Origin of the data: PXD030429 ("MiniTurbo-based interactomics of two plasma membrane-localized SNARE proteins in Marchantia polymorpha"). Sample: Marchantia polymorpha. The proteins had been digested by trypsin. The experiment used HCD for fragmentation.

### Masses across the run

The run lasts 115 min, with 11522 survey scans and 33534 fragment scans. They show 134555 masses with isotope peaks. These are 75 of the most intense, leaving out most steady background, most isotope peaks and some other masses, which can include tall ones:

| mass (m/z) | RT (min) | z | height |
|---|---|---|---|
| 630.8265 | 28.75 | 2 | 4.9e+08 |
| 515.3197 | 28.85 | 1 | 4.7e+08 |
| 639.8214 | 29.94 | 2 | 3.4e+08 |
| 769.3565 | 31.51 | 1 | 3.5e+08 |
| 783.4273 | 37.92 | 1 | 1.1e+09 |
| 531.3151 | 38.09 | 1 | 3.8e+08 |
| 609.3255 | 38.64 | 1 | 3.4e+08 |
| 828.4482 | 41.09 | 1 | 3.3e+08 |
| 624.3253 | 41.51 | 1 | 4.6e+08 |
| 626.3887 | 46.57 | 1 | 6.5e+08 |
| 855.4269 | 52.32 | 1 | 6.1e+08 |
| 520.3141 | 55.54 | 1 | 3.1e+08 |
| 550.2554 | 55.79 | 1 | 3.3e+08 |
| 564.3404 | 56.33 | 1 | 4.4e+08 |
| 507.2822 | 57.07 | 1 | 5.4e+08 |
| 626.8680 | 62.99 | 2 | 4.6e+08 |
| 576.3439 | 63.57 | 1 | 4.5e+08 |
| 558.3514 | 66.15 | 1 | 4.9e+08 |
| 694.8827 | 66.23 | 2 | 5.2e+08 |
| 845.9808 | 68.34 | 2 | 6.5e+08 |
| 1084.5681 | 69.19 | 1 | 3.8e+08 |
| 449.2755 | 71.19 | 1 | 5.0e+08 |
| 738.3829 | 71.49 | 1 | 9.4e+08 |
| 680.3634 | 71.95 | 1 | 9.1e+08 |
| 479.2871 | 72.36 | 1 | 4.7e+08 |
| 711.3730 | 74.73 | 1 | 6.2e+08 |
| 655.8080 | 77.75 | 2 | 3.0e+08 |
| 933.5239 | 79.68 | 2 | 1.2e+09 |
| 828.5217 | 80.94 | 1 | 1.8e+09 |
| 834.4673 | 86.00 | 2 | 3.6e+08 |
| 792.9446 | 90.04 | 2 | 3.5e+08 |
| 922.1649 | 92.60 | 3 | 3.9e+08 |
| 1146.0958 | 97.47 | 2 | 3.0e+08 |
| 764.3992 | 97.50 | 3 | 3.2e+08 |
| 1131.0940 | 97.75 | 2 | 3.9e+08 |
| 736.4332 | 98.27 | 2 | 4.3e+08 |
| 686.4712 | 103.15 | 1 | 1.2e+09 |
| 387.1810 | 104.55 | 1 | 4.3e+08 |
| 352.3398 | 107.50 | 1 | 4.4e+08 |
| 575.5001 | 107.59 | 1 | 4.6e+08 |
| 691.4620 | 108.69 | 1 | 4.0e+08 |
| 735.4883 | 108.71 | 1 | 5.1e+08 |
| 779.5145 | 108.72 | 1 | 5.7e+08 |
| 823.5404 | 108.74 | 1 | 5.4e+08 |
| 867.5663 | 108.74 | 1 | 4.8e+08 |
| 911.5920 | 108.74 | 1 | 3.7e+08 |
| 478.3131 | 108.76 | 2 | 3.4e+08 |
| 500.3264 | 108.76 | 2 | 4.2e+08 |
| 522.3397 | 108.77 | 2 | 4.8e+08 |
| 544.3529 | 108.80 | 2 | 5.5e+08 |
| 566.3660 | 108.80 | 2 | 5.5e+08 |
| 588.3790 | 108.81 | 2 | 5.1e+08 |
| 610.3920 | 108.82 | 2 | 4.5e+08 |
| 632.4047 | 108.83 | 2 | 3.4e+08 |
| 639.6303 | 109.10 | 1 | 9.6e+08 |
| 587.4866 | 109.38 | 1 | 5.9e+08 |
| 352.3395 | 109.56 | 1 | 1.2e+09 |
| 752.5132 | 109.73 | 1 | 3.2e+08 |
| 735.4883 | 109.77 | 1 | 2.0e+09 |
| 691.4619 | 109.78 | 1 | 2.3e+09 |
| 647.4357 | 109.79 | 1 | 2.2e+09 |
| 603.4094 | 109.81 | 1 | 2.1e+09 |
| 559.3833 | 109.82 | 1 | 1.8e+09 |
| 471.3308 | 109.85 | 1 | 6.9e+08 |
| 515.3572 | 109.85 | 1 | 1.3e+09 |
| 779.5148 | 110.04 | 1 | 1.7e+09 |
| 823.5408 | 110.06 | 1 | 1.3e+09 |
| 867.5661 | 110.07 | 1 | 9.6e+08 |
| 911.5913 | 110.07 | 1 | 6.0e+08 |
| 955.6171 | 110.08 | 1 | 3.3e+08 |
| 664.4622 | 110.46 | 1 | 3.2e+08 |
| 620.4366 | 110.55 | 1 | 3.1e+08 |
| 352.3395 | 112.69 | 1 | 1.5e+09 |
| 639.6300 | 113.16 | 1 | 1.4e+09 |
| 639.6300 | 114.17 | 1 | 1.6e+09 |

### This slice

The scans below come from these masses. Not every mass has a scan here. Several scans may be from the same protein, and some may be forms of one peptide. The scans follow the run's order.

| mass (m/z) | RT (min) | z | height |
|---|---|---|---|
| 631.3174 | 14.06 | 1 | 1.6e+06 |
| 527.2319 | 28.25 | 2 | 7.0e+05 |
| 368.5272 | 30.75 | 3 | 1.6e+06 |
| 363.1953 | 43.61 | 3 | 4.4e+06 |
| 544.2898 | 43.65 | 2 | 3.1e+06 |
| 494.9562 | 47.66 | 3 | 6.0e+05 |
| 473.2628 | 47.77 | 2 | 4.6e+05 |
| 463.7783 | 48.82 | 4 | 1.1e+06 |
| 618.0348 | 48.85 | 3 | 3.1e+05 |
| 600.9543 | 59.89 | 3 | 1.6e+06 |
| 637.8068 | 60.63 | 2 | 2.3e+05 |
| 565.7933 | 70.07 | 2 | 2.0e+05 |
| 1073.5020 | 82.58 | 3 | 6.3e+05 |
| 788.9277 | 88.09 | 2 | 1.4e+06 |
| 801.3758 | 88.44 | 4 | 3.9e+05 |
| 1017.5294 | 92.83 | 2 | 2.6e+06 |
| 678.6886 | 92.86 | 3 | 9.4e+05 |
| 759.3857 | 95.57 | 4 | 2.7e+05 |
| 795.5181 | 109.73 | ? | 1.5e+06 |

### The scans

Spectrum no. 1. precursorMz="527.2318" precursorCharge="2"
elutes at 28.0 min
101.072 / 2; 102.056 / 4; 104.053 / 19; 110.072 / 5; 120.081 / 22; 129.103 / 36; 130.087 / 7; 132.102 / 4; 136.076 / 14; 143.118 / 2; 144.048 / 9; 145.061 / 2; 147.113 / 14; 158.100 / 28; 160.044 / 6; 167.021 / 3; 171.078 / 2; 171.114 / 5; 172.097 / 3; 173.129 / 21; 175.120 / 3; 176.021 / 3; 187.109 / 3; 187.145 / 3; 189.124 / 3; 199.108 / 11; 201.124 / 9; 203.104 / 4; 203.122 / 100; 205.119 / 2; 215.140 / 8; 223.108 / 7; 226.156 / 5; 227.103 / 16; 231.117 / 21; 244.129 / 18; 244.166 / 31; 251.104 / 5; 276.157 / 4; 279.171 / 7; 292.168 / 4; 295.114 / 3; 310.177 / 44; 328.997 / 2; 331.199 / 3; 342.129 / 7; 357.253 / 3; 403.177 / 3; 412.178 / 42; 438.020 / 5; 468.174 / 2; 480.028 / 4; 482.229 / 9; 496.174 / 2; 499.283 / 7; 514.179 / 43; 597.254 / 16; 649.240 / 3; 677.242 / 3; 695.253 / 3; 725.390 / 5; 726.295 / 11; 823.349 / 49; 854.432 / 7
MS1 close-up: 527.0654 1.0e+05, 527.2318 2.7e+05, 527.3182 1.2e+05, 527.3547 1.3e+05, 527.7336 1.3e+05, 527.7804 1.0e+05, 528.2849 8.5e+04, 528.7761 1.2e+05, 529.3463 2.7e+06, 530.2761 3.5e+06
Ion assignments: 147.113 is y1 +K, 310.177 is y2 +Y, 482.229 is y4 +GD, 597.254 is y5 +D, 726.295 is y6 +E, 823.349 is y7 +P, 412.178 is y7++, 231.117 is b2 +MV, 129.103 is y1-H2O, 130.087 is y1-NH3, 292.168 is y2-H2O, 403.177 is y7-H2O++, 203.122 is a2, 199.108 is int PE-CO, 227.103 is int PE, 342.129 is int PED, 514.179 is int PEDGD, 677.242 is int PEDGDY, 102.056 is immonium E, 104.053 is immonium M, 136.076 is immonium Y
Assignment: MVPEDGDYK (prob. 0.99)
From: carbonic anhydrase (AXG93_2018s1610, A0A176WDK8)

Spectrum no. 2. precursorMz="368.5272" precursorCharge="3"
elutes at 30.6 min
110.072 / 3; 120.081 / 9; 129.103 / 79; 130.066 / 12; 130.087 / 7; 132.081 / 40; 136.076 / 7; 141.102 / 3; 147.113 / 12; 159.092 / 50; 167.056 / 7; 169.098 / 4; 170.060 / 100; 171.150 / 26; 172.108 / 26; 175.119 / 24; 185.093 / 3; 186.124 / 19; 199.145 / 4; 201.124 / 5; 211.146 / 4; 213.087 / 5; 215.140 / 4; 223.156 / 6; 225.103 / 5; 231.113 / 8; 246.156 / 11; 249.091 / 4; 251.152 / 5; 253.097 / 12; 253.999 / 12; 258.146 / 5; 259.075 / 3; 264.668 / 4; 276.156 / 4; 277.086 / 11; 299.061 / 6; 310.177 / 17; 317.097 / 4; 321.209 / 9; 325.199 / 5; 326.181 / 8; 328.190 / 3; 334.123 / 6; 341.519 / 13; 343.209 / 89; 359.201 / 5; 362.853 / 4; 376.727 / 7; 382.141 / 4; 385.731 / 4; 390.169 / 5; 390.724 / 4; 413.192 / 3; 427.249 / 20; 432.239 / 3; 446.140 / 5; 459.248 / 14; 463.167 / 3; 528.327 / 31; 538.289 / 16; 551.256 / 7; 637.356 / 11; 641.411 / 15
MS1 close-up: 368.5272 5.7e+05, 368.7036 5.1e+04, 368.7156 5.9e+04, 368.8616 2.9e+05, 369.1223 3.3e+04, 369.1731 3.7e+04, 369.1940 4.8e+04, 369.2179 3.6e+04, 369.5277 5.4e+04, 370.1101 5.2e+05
Ion assignments: 175.119 is y1 +R, 246.156 is y2 +A, 343.209 is y3 +P, 172.108 is y3++, 528.327 is y5 +GK, 264.668 is y5++, 641.411 is y6 +I, 321.209 is y6++, 385.731 is y7++ +E, 459.248 is y8++ +M[Oxidation], 334.123 is b2 +WM[Oxidation], 463.167 is b3 +E, 325.199 is y3-H2O, 326.181 is y3-NH3, 376.727 is y7-H2O++, 427.249 is y8-CH4SO++, 362.853 is parent-NH3+++, 390.169 is int M[Oxidation]EI, 159.092 is immonium W
Assignment: WM[Oxidation]EIGKPAR (prob. 0.99)
From: carbonic anhydrase (AXG93_2018s1610, A0A176WDK8)

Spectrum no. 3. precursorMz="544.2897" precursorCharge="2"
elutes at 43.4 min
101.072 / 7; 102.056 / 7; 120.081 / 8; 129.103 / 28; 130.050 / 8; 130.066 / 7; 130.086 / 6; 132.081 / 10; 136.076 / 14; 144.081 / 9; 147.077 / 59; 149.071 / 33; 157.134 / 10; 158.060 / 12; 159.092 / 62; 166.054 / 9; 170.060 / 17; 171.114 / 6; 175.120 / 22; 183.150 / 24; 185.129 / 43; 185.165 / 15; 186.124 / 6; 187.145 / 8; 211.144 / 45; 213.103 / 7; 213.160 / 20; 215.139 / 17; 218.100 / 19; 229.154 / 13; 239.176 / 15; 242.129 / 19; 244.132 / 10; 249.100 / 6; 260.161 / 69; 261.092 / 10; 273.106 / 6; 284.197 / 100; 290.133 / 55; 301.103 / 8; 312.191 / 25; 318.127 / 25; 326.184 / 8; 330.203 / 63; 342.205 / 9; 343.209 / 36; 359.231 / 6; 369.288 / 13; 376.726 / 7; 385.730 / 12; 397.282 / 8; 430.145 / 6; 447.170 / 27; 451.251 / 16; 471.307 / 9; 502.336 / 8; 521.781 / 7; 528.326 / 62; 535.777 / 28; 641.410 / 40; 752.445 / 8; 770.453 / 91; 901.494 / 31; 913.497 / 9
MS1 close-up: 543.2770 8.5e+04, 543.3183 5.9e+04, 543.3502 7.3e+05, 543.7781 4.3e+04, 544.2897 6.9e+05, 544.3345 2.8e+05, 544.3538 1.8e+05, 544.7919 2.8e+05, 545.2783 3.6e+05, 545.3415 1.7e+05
Compared with scan 2, the neutral mass is about 15.99 Da lighter. The peaks in common include that scan's y1, y3, y5, y6 and y7++. Moved by the same mass, divided by the ion's charge: scan 2's b2 to 318.127, b3 to 447.170, y8++ to 451.251.
Ion assignments: 175.120 is y1 +R, 343.209 is y3 +PA, 471.307 is y4 +K, 528.326 is y5 +G, 641.410 is y6 +I, 770.453 is y7 +E, 385.730 is y7++, 901.494 is y8 +M, 451.251 is y8++, 318.127 is b2 +WM, 447.170 is b3 +E, 326.184 is y3-NH3, 752.445 is y7-H2O, 376.726 is y7-H2O++, 290.133 is a2, 535.777 is parent-NH3++, 102.056 is immonium E, 159.092 is immonium W
Assignment: WMEIGKPAR (prob. 0.99)
From: carbonic anhydrase (AXG93_2018s1610, A0A176WDK8)

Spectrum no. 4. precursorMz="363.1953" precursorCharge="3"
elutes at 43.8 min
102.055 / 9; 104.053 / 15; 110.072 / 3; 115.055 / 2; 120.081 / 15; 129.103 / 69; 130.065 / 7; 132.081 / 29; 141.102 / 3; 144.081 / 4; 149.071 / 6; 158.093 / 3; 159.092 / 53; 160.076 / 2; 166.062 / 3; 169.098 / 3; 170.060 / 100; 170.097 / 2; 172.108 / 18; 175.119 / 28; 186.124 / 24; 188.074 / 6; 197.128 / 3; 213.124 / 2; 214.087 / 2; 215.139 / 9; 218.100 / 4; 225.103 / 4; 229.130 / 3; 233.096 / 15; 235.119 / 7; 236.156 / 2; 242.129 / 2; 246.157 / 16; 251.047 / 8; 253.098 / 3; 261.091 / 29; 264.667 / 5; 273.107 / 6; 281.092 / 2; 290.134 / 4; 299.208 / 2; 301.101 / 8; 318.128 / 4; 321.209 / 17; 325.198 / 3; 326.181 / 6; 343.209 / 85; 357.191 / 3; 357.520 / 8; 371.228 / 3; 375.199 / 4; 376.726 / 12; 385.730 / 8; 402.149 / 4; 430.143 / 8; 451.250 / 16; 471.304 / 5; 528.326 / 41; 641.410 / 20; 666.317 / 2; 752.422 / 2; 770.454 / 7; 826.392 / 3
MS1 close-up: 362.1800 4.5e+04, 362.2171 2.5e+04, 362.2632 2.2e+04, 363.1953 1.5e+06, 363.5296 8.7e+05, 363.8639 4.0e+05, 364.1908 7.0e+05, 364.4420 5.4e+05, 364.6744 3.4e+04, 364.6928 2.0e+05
Same neutral mass as scan 3, in a different charge state and at about the same time. Shared peaks include that scan's y1, y3, y4, y5, y6, y7, y7++ and y8++.
Ion assignments: 175.119 is y1 +R, 246.157 is y2 +A, 343.209 is y3 +P, 172.108 is y3++, 471.304 is y4 +K, 236.156 is y4++, 528.326 is y5 +G, 264.667 is y5++, 641.410 is y6 +I, 321.209 is y6++, 770.454 is y7 +E, 385.730 is y7++, 451.250 is y8++ +M, 318.128 is b2 +WM, 158.093 is y1-NH3, 229.130 is y2-NH3, 325.198 is y3-H2O, 326.181 is y3-NH3, 376.726 is y7-H2O++, 290.134 is a2, 357.191 is parent-H2O+++, 357.520 is parent-NH3+++, 141.102 is int PA-CO, 169.098 is int PA, 186.124 is int GK, 233.096 is int ME-CO, 261.091 is int ME, 299.208 is int IGK, 102.055 is immonium E, 104.053 is immonium M, 159.092 is immonium W
Assignment: WMEIGKPAR (prob. 0.99)
From: carbonic anhydrase (AXG93_2018s1610, A0A176WDK8)

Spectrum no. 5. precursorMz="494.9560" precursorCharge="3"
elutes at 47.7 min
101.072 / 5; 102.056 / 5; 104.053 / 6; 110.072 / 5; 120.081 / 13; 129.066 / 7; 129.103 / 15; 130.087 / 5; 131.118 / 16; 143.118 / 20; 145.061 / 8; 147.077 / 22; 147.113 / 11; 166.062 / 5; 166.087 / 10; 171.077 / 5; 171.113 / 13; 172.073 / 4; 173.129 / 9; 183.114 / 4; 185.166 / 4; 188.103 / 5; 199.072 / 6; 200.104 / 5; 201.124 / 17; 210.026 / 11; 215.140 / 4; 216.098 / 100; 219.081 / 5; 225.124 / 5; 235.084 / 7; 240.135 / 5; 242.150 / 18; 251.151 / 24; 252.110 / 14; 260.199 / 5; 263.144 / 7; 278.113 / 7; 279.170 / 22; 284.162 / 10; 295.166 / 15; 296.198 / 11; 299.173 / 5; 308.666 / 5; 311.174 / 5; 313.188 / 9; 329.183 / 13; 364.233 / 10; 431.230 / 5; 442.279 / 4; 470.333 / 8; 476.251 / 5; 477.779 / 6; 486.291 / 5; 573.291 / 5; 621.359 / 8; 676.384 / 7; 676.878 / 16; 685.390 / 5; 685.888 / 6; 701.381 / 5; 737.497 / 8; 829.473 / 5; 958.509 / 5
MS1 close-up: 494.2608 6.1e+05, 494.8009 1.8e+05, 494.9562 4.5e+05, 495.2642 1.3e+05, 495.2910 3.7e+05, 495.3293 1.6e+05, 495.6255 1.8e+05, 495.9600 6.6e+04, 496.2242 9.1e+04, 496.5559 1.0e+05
Ion assignments: 147.077 is y2 +GA, 573.291 is y6, 701.381 is y7 +K, 829.473 is y8 +K, 621.359 is y12++, 685.390 is y13++ +Q, 242.150 is b2 +IQ, 313.188 is b3 +A, 129.066 is y2-H2O, 216.098 is y3-H2O, 329.183 is y4-H2O, 676.384 is y13-H2O++, 676.878 is y13-NH3++, 225.124 is b2-NH3, 299.173 is int QAV, 101.072 is immonium Q, 102.056 is immonium E, 685.888 is y13++ M+1
Assignment: IQAVIEKKPELSGA (prob. 0.99)
From: carbonic anhydrase (AXG93_2018s1610, A0A176WDK8)

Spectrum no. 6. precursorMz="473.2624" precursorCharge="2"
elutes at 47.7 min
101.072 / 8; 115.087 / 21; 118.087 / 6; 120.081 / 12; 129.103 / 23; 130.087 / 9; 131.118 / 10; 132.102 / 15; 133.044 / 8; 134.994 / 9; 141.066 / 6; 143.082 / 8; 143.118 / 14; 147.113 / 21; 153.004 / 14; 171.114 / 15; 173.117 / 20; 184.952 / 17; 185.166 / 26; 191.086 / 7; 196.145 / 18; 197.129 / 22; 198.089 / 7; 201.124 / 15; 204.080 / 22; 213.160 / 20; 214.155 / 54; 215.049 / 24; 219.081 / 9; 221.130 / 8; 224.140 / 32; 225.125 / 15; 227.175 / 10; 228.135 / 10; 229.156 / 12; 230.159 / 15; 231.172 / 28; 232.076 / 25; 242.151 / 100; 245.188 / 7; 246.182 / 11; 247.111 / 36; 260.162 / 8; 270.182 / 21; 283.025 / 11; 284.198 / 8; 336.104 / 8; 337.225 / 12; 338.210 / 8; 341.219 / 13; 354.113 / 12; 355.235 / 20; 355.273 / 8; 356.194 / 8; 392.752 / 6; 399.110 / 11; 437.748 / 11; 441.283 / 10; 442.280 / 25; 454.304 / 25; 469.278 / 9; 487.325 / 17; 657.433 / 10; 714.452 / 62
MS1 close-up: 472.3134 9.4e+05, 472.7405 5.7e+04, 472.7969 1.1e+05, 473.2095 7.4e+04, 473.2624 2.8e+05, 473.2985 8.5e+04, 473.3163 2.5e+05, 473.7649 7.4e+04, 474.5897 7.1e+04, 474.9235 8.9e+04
Ion assignments: 147.113 is y1 +K, 246.182 is y2 +V, 487.325 is y5 +GAL, 657.433 is y7 +GI, 714.452 is y8 +G, 437.748 is y9++ +C[Carbamidomethyl], 232.076 is b2 +AC[Carbamidomethyl], 129.103 is y1-H2O, 130.087 is y1-NH3, 229.156 is y2-NH3, 204.080 is a2, 133.044 is immonium C(cam)
Assignment: AC[Carbamidomethyl]GGIGALVK (prob. 0.99)
From: carbonic anhydrase (AXG93_2018s1610, A0A176WDK8)

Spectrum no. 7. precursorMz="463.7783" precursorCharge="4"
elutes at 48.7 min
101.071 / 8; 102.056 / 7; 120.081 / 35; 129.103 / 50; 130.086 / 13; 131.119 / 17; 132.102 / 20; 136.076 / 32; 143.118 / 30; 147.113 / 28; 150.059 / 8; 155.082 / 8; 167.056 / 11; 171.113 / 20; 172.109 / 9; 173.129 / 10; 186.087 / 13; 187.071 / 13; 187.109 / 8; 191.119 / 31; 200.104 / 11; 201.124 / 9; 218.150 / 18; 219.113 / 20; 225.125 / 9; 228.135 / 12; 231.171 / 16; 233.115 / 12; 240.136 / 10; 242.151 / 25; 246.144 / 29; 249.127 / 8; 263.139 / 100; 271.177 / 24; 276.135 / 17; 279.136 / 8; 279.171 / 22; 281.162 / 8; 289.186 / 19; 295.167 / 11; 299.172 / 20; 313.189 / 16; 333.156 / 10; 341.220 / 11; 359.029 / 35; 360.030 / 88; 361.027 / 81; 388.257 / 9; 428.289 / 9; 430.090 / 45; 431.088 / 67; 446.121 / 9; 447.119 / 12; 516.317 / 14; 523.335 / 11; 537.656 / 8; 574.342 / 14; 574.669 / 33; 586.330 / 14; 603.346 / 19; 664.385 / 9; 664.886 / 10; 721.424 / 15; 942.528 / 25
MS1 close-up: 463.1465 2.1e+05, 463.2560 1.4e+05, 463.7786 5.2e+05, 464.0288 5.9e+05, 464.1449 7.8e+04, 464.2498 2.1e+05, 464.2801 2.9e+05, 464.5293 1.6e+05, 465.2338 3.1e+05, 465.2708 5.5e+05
Against scan 5, this peptide measures about 369.24 Da heavier. Recurring here: scan 5's b2 and b3. Moved by the same mass: scan 5's y2 to 516.317 (y6 here), y6 to 942.528 (y10 here).
Ion assignments: 147.113 is y1 +K, 218.150 is y2 +A, 289.186 is y3 +A, 388.257 is y4 +V, 516.317 is y6 +GA, 603.346 is y7 +S, 942.528 is y10 +PEL, 664.385 is y13++ +EKK, 537.656 is y16+++ +AVI, 242.151 is b2 +IQ, 313.189 is b3 +A, 129.103 is y1-H2O, 130.086 is y1-NH3, 201.124 is y2-NH3, 271.177 is y3-H2O, 586.330 is y7-NH3, 225.125 is b2-NH3, 101.071 is immonium Q, 102.056 is immonium E, 664.886 is y13++ M+1
Assignment: IQAVIEKKPELSGAVAAK (prob. 0.99)
From: carbonic anhydrase (AXG93_2018s1610, A0A176WDK8)

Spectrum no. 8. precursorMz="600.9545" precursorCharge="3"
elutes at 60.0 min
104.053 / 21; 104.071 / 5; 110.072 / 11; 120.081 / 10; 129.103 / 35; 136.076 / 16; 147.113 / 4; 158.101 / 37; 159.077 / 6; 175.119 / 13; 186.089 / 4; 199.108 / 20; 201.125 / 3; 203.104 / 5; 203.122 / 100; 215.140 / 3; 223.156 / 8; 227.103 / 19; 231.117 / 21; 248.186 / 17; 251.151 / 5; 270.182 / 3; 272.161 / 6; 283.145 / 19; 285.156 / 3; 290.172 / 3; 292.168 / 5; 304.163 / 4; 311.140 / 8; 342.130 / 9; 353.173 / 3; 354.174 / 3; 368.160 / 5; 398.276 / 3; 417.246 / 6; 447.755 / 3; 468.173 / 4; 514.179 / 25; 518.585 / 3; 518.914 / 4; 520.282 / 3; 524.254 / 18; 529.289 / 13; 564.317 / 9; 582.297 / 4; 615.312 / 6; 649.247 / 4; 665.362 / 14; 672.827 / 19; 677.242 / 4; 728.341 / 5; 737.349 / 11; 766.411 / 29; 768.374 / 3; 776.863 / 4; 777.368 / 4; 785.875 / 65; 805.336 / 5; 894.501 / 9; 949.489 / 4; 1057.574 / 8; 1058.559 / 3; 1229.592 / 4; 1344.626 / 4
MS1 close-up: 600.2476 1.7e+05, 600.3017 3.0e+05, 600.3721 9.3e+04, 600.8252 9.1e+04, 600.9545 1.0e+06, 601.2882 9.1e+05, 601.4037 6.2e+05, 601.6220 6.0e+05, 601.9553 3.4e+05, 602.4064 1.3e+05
Relative to scan 1, this peptide measures about 747.39 Da heavier. The peaks in common include scan 1's b2. Moved by the same mass, divided by the ion's charge: scan 1's y1 to 894.501 (y7 here), y2 to 1057.574 (y8 here), y7++ to 785.875 (y13++ here).
Ion assignments: 175.119 is y1 +R, 304.163 is y2 +E, 417.246 is y3 +I, 564.317 is y4 +F, 665.362 is y5 +T, 766.411 is y6 +T, 894.501 is y7 +K, 447.755 is y7++, 1057.574 is y8 +Y, 529.289 is y8++, 615.312 is y10++ +GD, 672.827 is y11++ +D, 737.349 is y12++ +E, 785.875 is y13++ +P, 524.254 is y13+++, 231.117 is b2 +MV, 520.282 is y8-H2O++, 728.341 is y12-H2O++, 776.863 is y13-H2O++, 777.368 is y13-NH3++, 203.122 is a2, 199.108 is int PE-CO, 203.104 is int TT, 227.103 is int PE, 292.168 is int YK, 342.130 is int PED, 514.179 is int PEDGD, 677.242 is int PEDGDY, 104.053 is immonium M, 120.081 is immonium F, 136.076 is immonium Y
Assignment: MVPEDGDYKTTFIER (prob. 0.99)
From: carbonic anhydrase (AXG93_2018s1610, A0A176WDK8)

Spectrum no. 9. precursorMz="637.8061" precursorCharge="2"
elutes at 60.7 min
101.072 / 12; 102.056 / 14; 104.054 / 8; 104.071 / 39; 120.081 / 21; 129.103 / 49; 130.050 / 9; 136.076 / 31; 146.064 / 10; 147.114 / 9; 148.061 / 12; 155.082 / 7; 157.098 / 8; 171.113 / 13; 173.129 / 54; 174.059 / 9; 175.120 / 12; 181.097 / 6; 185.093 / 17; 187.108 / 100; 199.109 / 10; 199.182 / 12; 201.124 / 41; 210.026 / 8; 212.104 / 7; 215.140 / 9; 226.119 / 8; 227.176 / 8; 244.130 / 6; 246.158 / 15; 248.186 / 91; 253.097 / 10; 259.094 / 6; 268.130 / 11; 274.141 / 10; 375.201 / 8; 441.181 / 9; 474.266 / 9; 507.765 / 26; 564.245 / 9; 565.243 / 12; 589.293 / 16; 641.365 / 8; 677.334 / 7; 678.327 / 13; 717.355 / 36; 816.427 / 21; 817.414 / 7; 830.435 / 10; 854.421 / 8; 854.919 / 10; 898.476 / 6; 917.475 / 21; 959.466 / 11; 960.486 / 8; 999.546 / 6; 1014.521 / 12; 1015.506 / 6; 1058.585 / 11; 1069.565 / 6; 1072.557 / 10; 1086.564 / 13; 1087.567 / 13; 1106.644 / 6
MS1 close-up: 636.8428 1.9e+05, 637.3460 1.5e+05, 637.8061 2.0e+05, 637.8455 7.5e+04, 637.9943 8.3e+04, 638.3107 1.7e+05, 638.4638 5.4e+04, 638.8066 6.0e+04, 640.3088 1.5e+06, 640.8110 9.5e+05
Ion assignments: 175.120 is y1 +R, 246.158 is y2 +A, 375.201 is y3 +E, 474.266 is y4 +V, 589.293 is y5 +D, 717.355 is y6 +Q, 816.427 is y7 +V, 917.475 is y8 +T, 1014.521 is y9 +P, 507.765 is y9++, 174.059 is b1 +[Acetyl]-M, 441.181 is b4-H2O, 146.064 is a1, 101.072 is immonium Q, 102.056 is immonium E, 104.054 is immonium M
Assignment: [Acetyl]-MSPTVQDVEAR (prob. 0.99)
From: carbonic anhydrase (AXG93_2018s1610, A0A176WDK8)

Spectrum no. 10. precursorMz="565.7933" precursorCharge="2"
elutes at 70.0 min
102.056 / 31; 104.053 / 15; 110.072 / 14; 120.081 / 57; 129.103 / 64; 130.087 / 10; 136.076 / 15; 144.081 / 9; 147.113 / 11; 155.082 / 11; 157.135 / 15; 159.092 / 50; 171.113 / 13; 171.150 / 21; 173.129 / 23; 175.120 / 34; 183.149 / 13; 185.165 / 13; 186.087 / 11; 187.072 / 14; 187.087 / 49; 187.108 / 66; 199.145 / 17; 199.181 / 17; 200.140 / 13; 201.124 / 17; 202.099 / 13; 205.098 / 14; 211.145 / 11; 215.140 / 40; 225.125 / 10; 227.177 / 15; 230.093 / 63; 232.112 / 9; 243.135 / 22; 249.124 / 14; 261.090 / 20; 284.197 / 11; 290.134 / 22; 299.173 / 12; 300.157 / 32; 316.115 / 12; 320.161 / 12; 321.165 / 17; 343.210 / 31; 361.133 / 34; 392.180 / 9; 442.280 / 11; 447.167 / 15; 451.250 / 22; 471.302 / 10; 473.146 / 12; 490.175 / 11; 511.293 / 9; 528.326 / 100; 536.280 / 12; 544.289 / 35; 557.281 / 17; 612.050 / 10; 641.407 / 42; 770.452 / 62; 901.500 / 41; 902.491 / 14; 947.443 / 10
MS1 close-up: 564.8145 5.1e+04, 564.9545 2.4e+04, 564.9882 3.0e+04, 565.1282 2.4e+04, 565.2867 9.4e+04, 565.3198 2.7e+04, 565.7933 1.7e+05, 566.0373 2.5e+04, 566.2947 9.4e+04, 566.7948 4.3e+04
Compared with scan 3, this peptide measures about 43.01 Da heavier. Recurring here: that scan's y1, y3, y4, y5, y6, y7, y8 and y8++. Shifted by that mass: scan 3's b2 to 361.133, b3 to 490.175.
Ion assignments: 175.120 is y1 +R, 343.210 is y3 +PA, 471.302 is y4 +K, 528.326 is y5 +G, 641.407 is y6 +I, 770.452 is y7 +E, 901.500 is y8 +M, 451.250 is y8++, 230.093 is b1 +[Carbamyl]-W, 361.133 is b2 +M, 490.175 is b3 +E, 511.293 is y5-NH3, 202.099 is a1, 557.281 is parent-NH3++, 300.157 is int EIG, 102.056 is immonium E, 104.053 is immonium M, 159.092 is immonium W
Assignment: [Carbamyl]-WMEIGKPAR (prob. 0.85)
From: carbonic anhydrase (AXG93_2018s1610, A0A176WDK8)

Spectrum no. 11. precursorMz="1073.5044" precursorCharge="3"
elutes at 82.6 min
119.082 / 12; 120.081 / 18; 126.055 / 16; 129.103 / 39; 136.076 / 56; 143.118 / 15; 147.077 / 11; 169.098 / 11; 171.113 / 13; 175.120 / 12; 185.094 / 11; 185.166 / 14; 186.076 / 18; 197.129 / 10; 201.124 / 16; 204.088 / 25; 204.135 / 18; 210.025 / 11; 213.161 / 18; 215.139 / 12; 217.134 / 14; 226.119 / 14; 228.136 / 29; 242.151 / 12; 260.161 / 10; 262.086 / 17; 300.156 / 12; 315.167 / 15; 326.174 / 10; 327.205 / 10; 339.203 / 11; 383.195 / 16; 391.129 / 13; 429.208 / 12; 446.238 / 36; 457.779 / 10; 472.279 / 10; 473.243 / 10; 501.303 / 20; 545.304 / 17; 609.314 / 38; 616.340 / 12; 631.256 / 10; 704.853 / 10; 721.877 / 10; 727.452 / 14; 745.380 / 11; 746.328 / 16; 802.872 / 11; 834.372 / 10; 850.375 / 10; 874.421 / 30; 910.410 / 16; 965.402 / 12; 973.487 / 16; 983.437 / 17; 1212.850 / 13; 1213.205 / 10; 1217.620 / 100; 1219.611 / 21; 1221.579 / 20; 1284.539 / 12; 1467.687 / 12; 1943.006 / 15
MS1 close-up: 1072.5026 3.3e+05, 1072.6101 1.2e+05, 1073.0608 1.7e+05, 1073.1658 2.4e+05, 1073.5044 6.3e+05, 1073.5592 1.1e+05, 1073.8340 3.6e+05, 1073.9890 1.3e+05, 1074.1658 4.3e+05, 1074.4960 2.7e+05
Ion assignments: 204.135 is y2 +GK, 446.238 is y4 +NQ, 545.304 is y5 +V, 616.340 is y6 +A, 745.380 is y7 +E, 874.421 is y8 +E, 973.487 is y9 +V, 1217.620 is y11 +PF, 609.314 is y11++, 1467.687 is y13 +SY, 262.086 is b2 +TC[Carbamidomethyl], 391.129 is b3 +E, 834.372 is b7, 746.328 is b13++, 802.872 is b14++ +L, 129.103 is y1-H2O, 315.167 is y3-NH3, 429.208 is y4-NH3, 300.156 is y6-NH3++, 143.118 is int AV-CO, 171.113 is int AV, 201.124 is int SL, 228.136 is int LN, 473.243 is int PFVE, 120.081 is immonium F, 136.076 is immonium Y
Assignment: TC[Carbamidomethyl]EKESVNN[Deamidated]SLNNLM[Oxidation]SYPFVEEAVNQGK (prob. 0.25); or TC[Carbamidomethyl]EKESVNNSLN[Deamidated]NLM[Oxidation]SYPFVEEAVNQGK (prob. 0.20); or TC[Carbamidomethyl]EKESVN[Deamidated]NSLNNLM[Oxidation]SYPFVEEAVNQGK (prob. 0.20); or TC[Carbamidomethyl]EKESVNNSLNN[Deamidated]LM[Oxidation]SYPFVEEAVNQGK (prob. 0.15)
From: carbonic anhydrase (AXG93_2018s1610, A0A176WDK8), if the peptide is right

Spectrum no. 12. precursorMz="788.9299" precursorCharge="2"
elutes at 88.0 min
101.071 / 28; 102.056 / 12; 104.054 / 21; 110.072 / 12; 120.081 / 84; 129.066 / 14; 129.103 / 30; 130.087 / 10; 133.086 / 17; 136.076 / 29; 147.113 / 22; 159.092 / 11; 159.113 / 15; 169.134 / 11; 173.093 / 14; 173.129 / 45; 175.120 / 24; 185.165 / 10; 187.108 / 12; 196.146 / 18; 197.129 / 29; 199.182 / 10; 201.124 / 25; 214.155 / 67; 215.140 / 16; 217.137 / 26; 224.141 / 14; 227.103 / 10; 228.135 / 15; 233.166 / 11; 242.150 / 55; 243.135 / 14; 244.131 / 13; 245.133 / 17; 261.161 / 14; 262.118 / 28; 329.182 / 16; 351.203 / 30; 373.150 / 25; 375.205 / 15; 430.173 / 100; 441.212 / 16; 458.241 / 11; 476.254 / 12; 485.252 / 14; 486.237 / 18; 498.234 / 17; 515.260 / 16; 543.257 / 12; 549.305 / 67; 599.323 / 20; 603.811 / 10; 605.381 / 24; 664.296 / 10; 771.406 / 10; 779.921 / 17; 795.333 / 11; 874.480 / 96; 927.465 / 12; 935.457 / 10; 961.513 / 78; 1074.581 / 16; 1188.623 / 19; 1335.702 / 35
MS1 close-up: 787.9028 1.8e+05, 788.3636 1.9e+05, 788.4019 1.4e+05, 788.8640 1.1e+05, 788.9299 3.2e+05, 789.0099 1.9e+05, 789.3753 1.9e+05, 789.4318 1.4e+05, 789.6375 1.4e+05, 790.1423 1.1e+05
Ion assignments: 175.120 is y1 +R, 605.381 is y5, 874.480 is y8 +PGD, 961.513 is y9 +S, 1074.581 is y10 +L, 1188.623 is y11 +N, 1335.702 is y12 +F, 242.150 is b2 +QI, 224.141 is b2-H2O, 485.252 is b4-H2O, 486.237 is b4-NH3, 599.323 is b5-NH3, 101.071 is a1, 214.155 is a2, 779.921 is parent-H2O++, 375.205 is int IFN, 120.081 is immonium F
Assignment: QIFNLSPGDAFVIR (prob. 0.99)
From: carbonic anhydrase (AXG93_2018s1610, A0A176WDK8)

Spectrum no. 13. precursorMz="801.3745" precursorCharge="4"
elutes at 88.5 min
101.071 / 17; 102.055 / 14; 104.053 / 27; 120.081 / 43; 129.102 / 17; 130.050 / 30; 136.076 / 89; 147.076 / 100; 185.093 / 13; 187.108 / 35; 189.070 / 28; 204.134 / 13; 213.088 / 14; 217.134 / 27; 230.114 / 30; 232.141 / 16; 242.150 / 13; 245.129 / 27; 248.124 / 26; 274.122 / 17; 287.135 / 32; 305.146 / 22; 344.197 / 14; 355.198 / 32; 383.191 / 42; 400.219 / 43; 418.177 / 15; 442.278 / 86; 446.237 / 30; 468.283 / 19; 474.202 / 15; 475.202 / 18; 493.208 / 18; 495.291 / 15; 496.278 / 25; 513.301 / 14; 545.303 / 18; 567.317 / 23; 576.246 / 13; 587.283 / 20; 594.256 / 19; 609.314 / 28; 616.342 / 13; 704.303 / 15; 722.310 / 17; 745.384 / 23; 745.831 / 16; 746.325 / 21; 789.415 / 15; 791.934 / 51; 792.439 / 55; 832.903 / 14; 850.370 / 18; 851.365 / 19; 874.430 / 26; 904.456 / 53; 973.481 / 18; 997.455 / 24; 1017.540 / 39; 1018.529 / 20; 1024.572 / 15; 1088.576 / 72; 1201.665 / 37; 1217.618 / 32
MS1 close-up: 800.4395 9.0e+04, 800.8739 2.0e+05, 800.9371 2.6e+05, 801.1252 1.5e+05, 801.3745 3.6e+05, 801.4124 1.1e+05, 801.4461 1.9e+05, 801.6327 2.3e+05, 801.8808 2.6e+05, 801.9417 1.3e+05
Ion assignments: 204.134 is y2 +GK, 446.237 is y4 +NQ, 545.303 is y5 +V, 616.342 is y6 +A, 745.384 is y7 +E, 874.430 is y8 +E, 1217.618 is y11 +PFV, 609.314 is y11++, 475.202 is b8++, 746.325 is b13++, 129.102 is y1-H2O, 187.108 is y2-NH3, 344.197 is int PFV, 418.177 is int C[Carbamidomethyl]EK, 101.071 is immonium Q, 102.055 is immonium E, 104.053 is immonium M, 120.081 is immonium F, 136.076 is immonium Y
Assignment: TC[Carbamidomethyl]EKESVN[Deamidated]NSLNNLMSYPFVEEAVNQGK (prob. 0.40); or TC[Carbamidomethyl]EKESVNN[Deamidated]SLNNLMSYPFVEEAVNQGK (prob. 0.15); or TC[Carbamidomethyl]EKESVNNSLNN[Deamidated]LMSYPFVEEAVNQGK (prob. 0.10); or TC[Carbamidomethyl]EKESVNNSLN[Deamidated]NLMSYPFVEEAVNQGK (prob. 0.10)
From: carbonic anhydrase (AXG93_2018s1610, A0A176WDK8), if the peptide is right

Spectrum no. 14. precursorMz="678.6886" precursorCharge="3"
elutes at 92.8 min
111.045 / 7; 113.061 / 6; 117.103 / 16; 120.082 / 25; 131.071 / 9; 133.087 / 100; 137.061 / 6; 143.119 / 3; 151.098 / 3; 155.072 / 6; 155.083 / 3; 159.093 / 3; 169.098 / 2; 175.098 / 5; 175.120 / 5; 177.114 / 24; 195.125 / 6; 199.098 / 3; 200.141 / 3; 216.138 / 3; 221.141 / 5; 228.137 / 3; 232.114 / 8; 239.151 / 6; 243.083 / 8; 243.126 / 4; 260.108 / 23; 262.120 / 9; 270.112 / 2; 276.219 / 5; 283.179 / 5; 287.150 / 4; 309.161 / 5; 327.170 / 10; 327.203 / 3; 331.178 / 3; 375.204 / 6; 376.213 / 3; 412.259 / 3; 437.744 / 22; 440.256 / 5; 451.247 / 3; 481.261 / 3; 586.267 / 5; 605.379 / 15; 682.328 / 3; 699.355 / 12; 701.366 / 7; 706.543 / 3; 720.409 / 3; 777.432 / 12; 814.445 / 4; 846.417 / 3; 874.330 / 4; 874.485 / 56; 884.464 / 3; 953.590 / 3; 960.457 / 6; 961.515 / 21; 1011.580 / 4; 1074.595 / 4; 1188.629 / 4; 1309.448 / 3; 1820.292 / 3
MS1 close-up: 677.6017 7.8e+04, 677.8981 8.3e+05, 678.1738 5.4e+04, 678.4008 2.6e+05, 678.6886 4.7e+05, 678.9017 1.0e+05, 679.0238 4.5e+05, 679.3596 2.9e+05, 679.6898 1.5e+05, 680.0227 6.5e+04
Compared with scan 12, this peptide measures about 457.20 Da heavier. Shared peaks include that scan's y1, y5, y8, y9, y10 and y11. Moved by the same mass: that scan's b2 to 699.355 (b6 here).
Ion assignments: 175.120 is y1 +R, 605.379 is y5, 720.409 is y6 +D, 777.432 is y7 +G, 874.485 is y8 +P, 437.744 is y8++, 961.515 is y9 +S, 481.261 is y9++, 1074.595 is y10 +L, 1188.629 is y11 +N, 260.108 is b2 +VC[Carbamidomethyl], 586.267 is b5 +PTQ, 699.355 is b6 +I, 846.417 is b7 +F, 960.457 is b8 +N, 682.328 is b6-NH3, 232.114 is a2, 155.083 is int PG, 200.141 is int NL-CO, 228.137 is int NL, 262.120 is int FN, 327.170 is int PTQ, 375.204 is int IFN, 440.256 is int PTQI, 701.366 is int PTQIFN, 120.082 is immonium F
Assignment: VC[Carbamidomethyl]PTQIFNLSPGDAFVIR (prob. 0.99)
From: carbonic anhydrase (AXG93_2018s1610, A0A176WDK8)

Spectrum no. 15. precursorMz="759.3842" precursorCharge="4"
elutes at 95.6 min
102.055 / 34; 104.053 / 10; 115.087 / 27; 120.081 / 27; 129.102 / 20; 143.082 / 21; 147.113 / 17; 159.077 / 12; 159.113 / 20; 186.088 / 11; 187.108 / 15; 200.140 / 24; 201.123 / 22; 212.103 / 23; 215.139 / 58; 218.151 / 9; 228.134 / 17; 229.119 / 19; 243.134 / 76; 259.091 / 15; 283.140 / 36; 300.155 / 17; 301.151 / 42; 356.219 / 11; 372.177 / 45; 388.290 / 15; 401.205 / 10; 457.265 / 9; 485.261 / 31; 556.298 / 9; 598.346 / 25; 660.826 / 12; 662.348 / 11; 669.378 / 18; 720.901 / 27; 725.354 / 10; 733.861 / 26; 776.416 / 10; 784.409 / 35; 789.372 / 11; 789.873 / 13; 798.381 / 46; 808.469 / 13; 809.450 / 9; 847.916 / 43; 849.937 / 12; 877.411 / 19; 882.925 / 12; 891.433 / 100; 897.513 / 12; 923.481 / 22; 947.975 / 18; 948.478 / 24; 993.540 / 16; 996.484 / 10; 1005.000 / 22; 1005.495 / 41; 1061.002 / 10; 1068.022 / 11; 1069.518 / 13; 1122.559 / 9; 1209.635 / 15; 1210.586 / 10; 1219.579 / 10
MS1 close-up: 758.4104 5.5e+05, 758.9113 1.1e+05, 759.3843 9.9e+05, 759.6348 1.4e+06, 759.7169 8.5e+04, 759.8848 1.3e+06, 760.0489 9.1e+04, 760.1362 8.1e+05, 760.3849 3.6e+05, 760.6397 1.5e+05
Ion assignments: 147.113 is y1 +K, 388.290 is y3 +KL, 993.540 is y9, 733.861 is y13++, 798.381 is y14++ +E, 847.916 is y15++ +V, 891.433 is y16++ +S, 947.975 is y17++ +L, 1005.000 is y18++ +N, 1069.518 is y19++ +E, 243.134 is b2 +LE, 372.177 is b3 +E, 485.261 is b4 +L, 598.346 is b5 +L, 669.378 is b6 +A, 784.409 is b7 +D, 129.102 is y1-H2O, 660.826 is y12-NH3++, 725.354 is y13-NH3++, 789.873 is y14-NH3++, 882.925 is y16-NH3++, 996.484 is y18-NH3++, 1061.002 is y19-NH3++, 1210.586 is y22-NH3++, 215.139 is a2, 457.265 is a4, 159.077 is int SA, 159.113 is int SV-CO, 186.088 is int GQ, 187.108 is int SV, 200.140 is int NL-CO, 201.123 is int LS, 228.134 is int NL, 229.119 is int DL, 259.091 is int EE, 300.155 is int LAD, 356.219 is int ELL, 102.055 is immonium E, 120.081 is immonium F, 948.478 is y17++ M+1, 1005.495 is y18++ M+1
Assignment: LEELLADLENLSVEEQSEGQSAFDKLK (prob. 0.99)
From: carbonic anhydrase (AXG93_2018s1610, A0A176WDK8)

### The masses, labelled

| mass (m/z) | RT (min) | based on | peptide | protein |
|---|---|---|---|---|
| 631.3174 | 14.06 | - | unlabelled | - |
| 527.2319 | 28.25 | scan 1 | MVPEDGDYK | carbonic anhydrase (A0A176WDK8) |
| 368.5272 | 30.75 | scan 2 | WM[Oxidation]EIGKPAR | carbonic anhydrase (A0A176WDK8) |
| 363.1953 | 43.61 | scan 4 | WMEIGKPAR | carbonic anhydrase (A0A176WDK8) |
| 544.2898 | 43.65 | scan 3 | WMEIGKPAR | carbonic anhydrase (A0A176WDK8) |
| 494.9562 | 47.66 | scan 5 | IQAVIEKKPELSGA | carbonic anhydrase (A0A176WDK8) |
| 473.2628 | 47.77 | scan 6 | AC[Carbamidomethyl]GGIGALVK | carbonic anhydrase (A0A176WDK8) |
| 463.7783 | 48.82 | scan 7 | IQAVIEKKPELSGAVAAK | carbonic anhydrase (A0A176WDK8) |
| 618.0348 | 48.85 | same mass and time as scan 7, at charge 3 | IQAVIEKKPELSGAVAAK | carbonic anhydrase (A0A176WDK8) |
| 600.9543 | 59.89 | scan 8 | MVPEDGDYKTTFIER | carbonic anhydrase (A0A176WDK8) |
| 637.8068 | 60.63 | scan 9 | [Acetyl]-MSPTVQDVEAR | carbonic anhydrase (A0A176WDK8) |
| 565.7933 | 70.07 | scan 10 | [Carbamyl]-WMEIGKPAR | carbonic anhydrase (A0A176WDK8) |
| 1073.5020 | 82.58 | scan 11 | TC[Carbamidomethyl]EKESVNN[Deamidated]SLNNLM[Oxidation]SYPFVEEAVNQGK (only a guess) | carbonic anhydrase (A0A176WDK8), if the peptide is right |
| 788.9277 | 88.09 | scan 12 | QIFNLSPGDAFVIR | carbonic anhydrase (A0A176WDK8) |
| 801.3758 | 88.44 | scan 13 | TC[Carbamidomethyl]EKESVN[Deamidated]NSLNNLMSYPFVEEAVNQGK (only a guess) | carbonic anhydrase (A0A176WDK8), if the peptide is right |
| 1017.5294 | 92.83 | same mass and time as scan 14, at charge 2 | VC[Carbamidomethyl]PTQIFNLSPGDAFVIR | carbonic anhydrase (A0A176WDK8) |
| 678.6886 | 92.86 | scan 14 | VC[Carbamidomethyl]PTQIFNLSPGDAFVIR | carbonic anhydrase (A0A176WDK8) |
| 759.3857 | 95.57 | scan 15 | LEELLADLENLSVEEQSEGQSAFDKLK | carbonic anhydrase (A0A176WDK8) |
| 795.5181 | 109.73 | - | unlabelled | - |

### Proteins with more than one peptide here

- Scans 1, 2, 3, 4, 5, 6, 7, 8, 9, 10, 12, 14 and 15: 10 peptides of carbonic anhydrase (AXG93_2018s1610, A0A176WDK8). These scans cover residues 1-56, 95-112 and 152-185 of its 467 residues. Scans 11 and 13 may belong here too.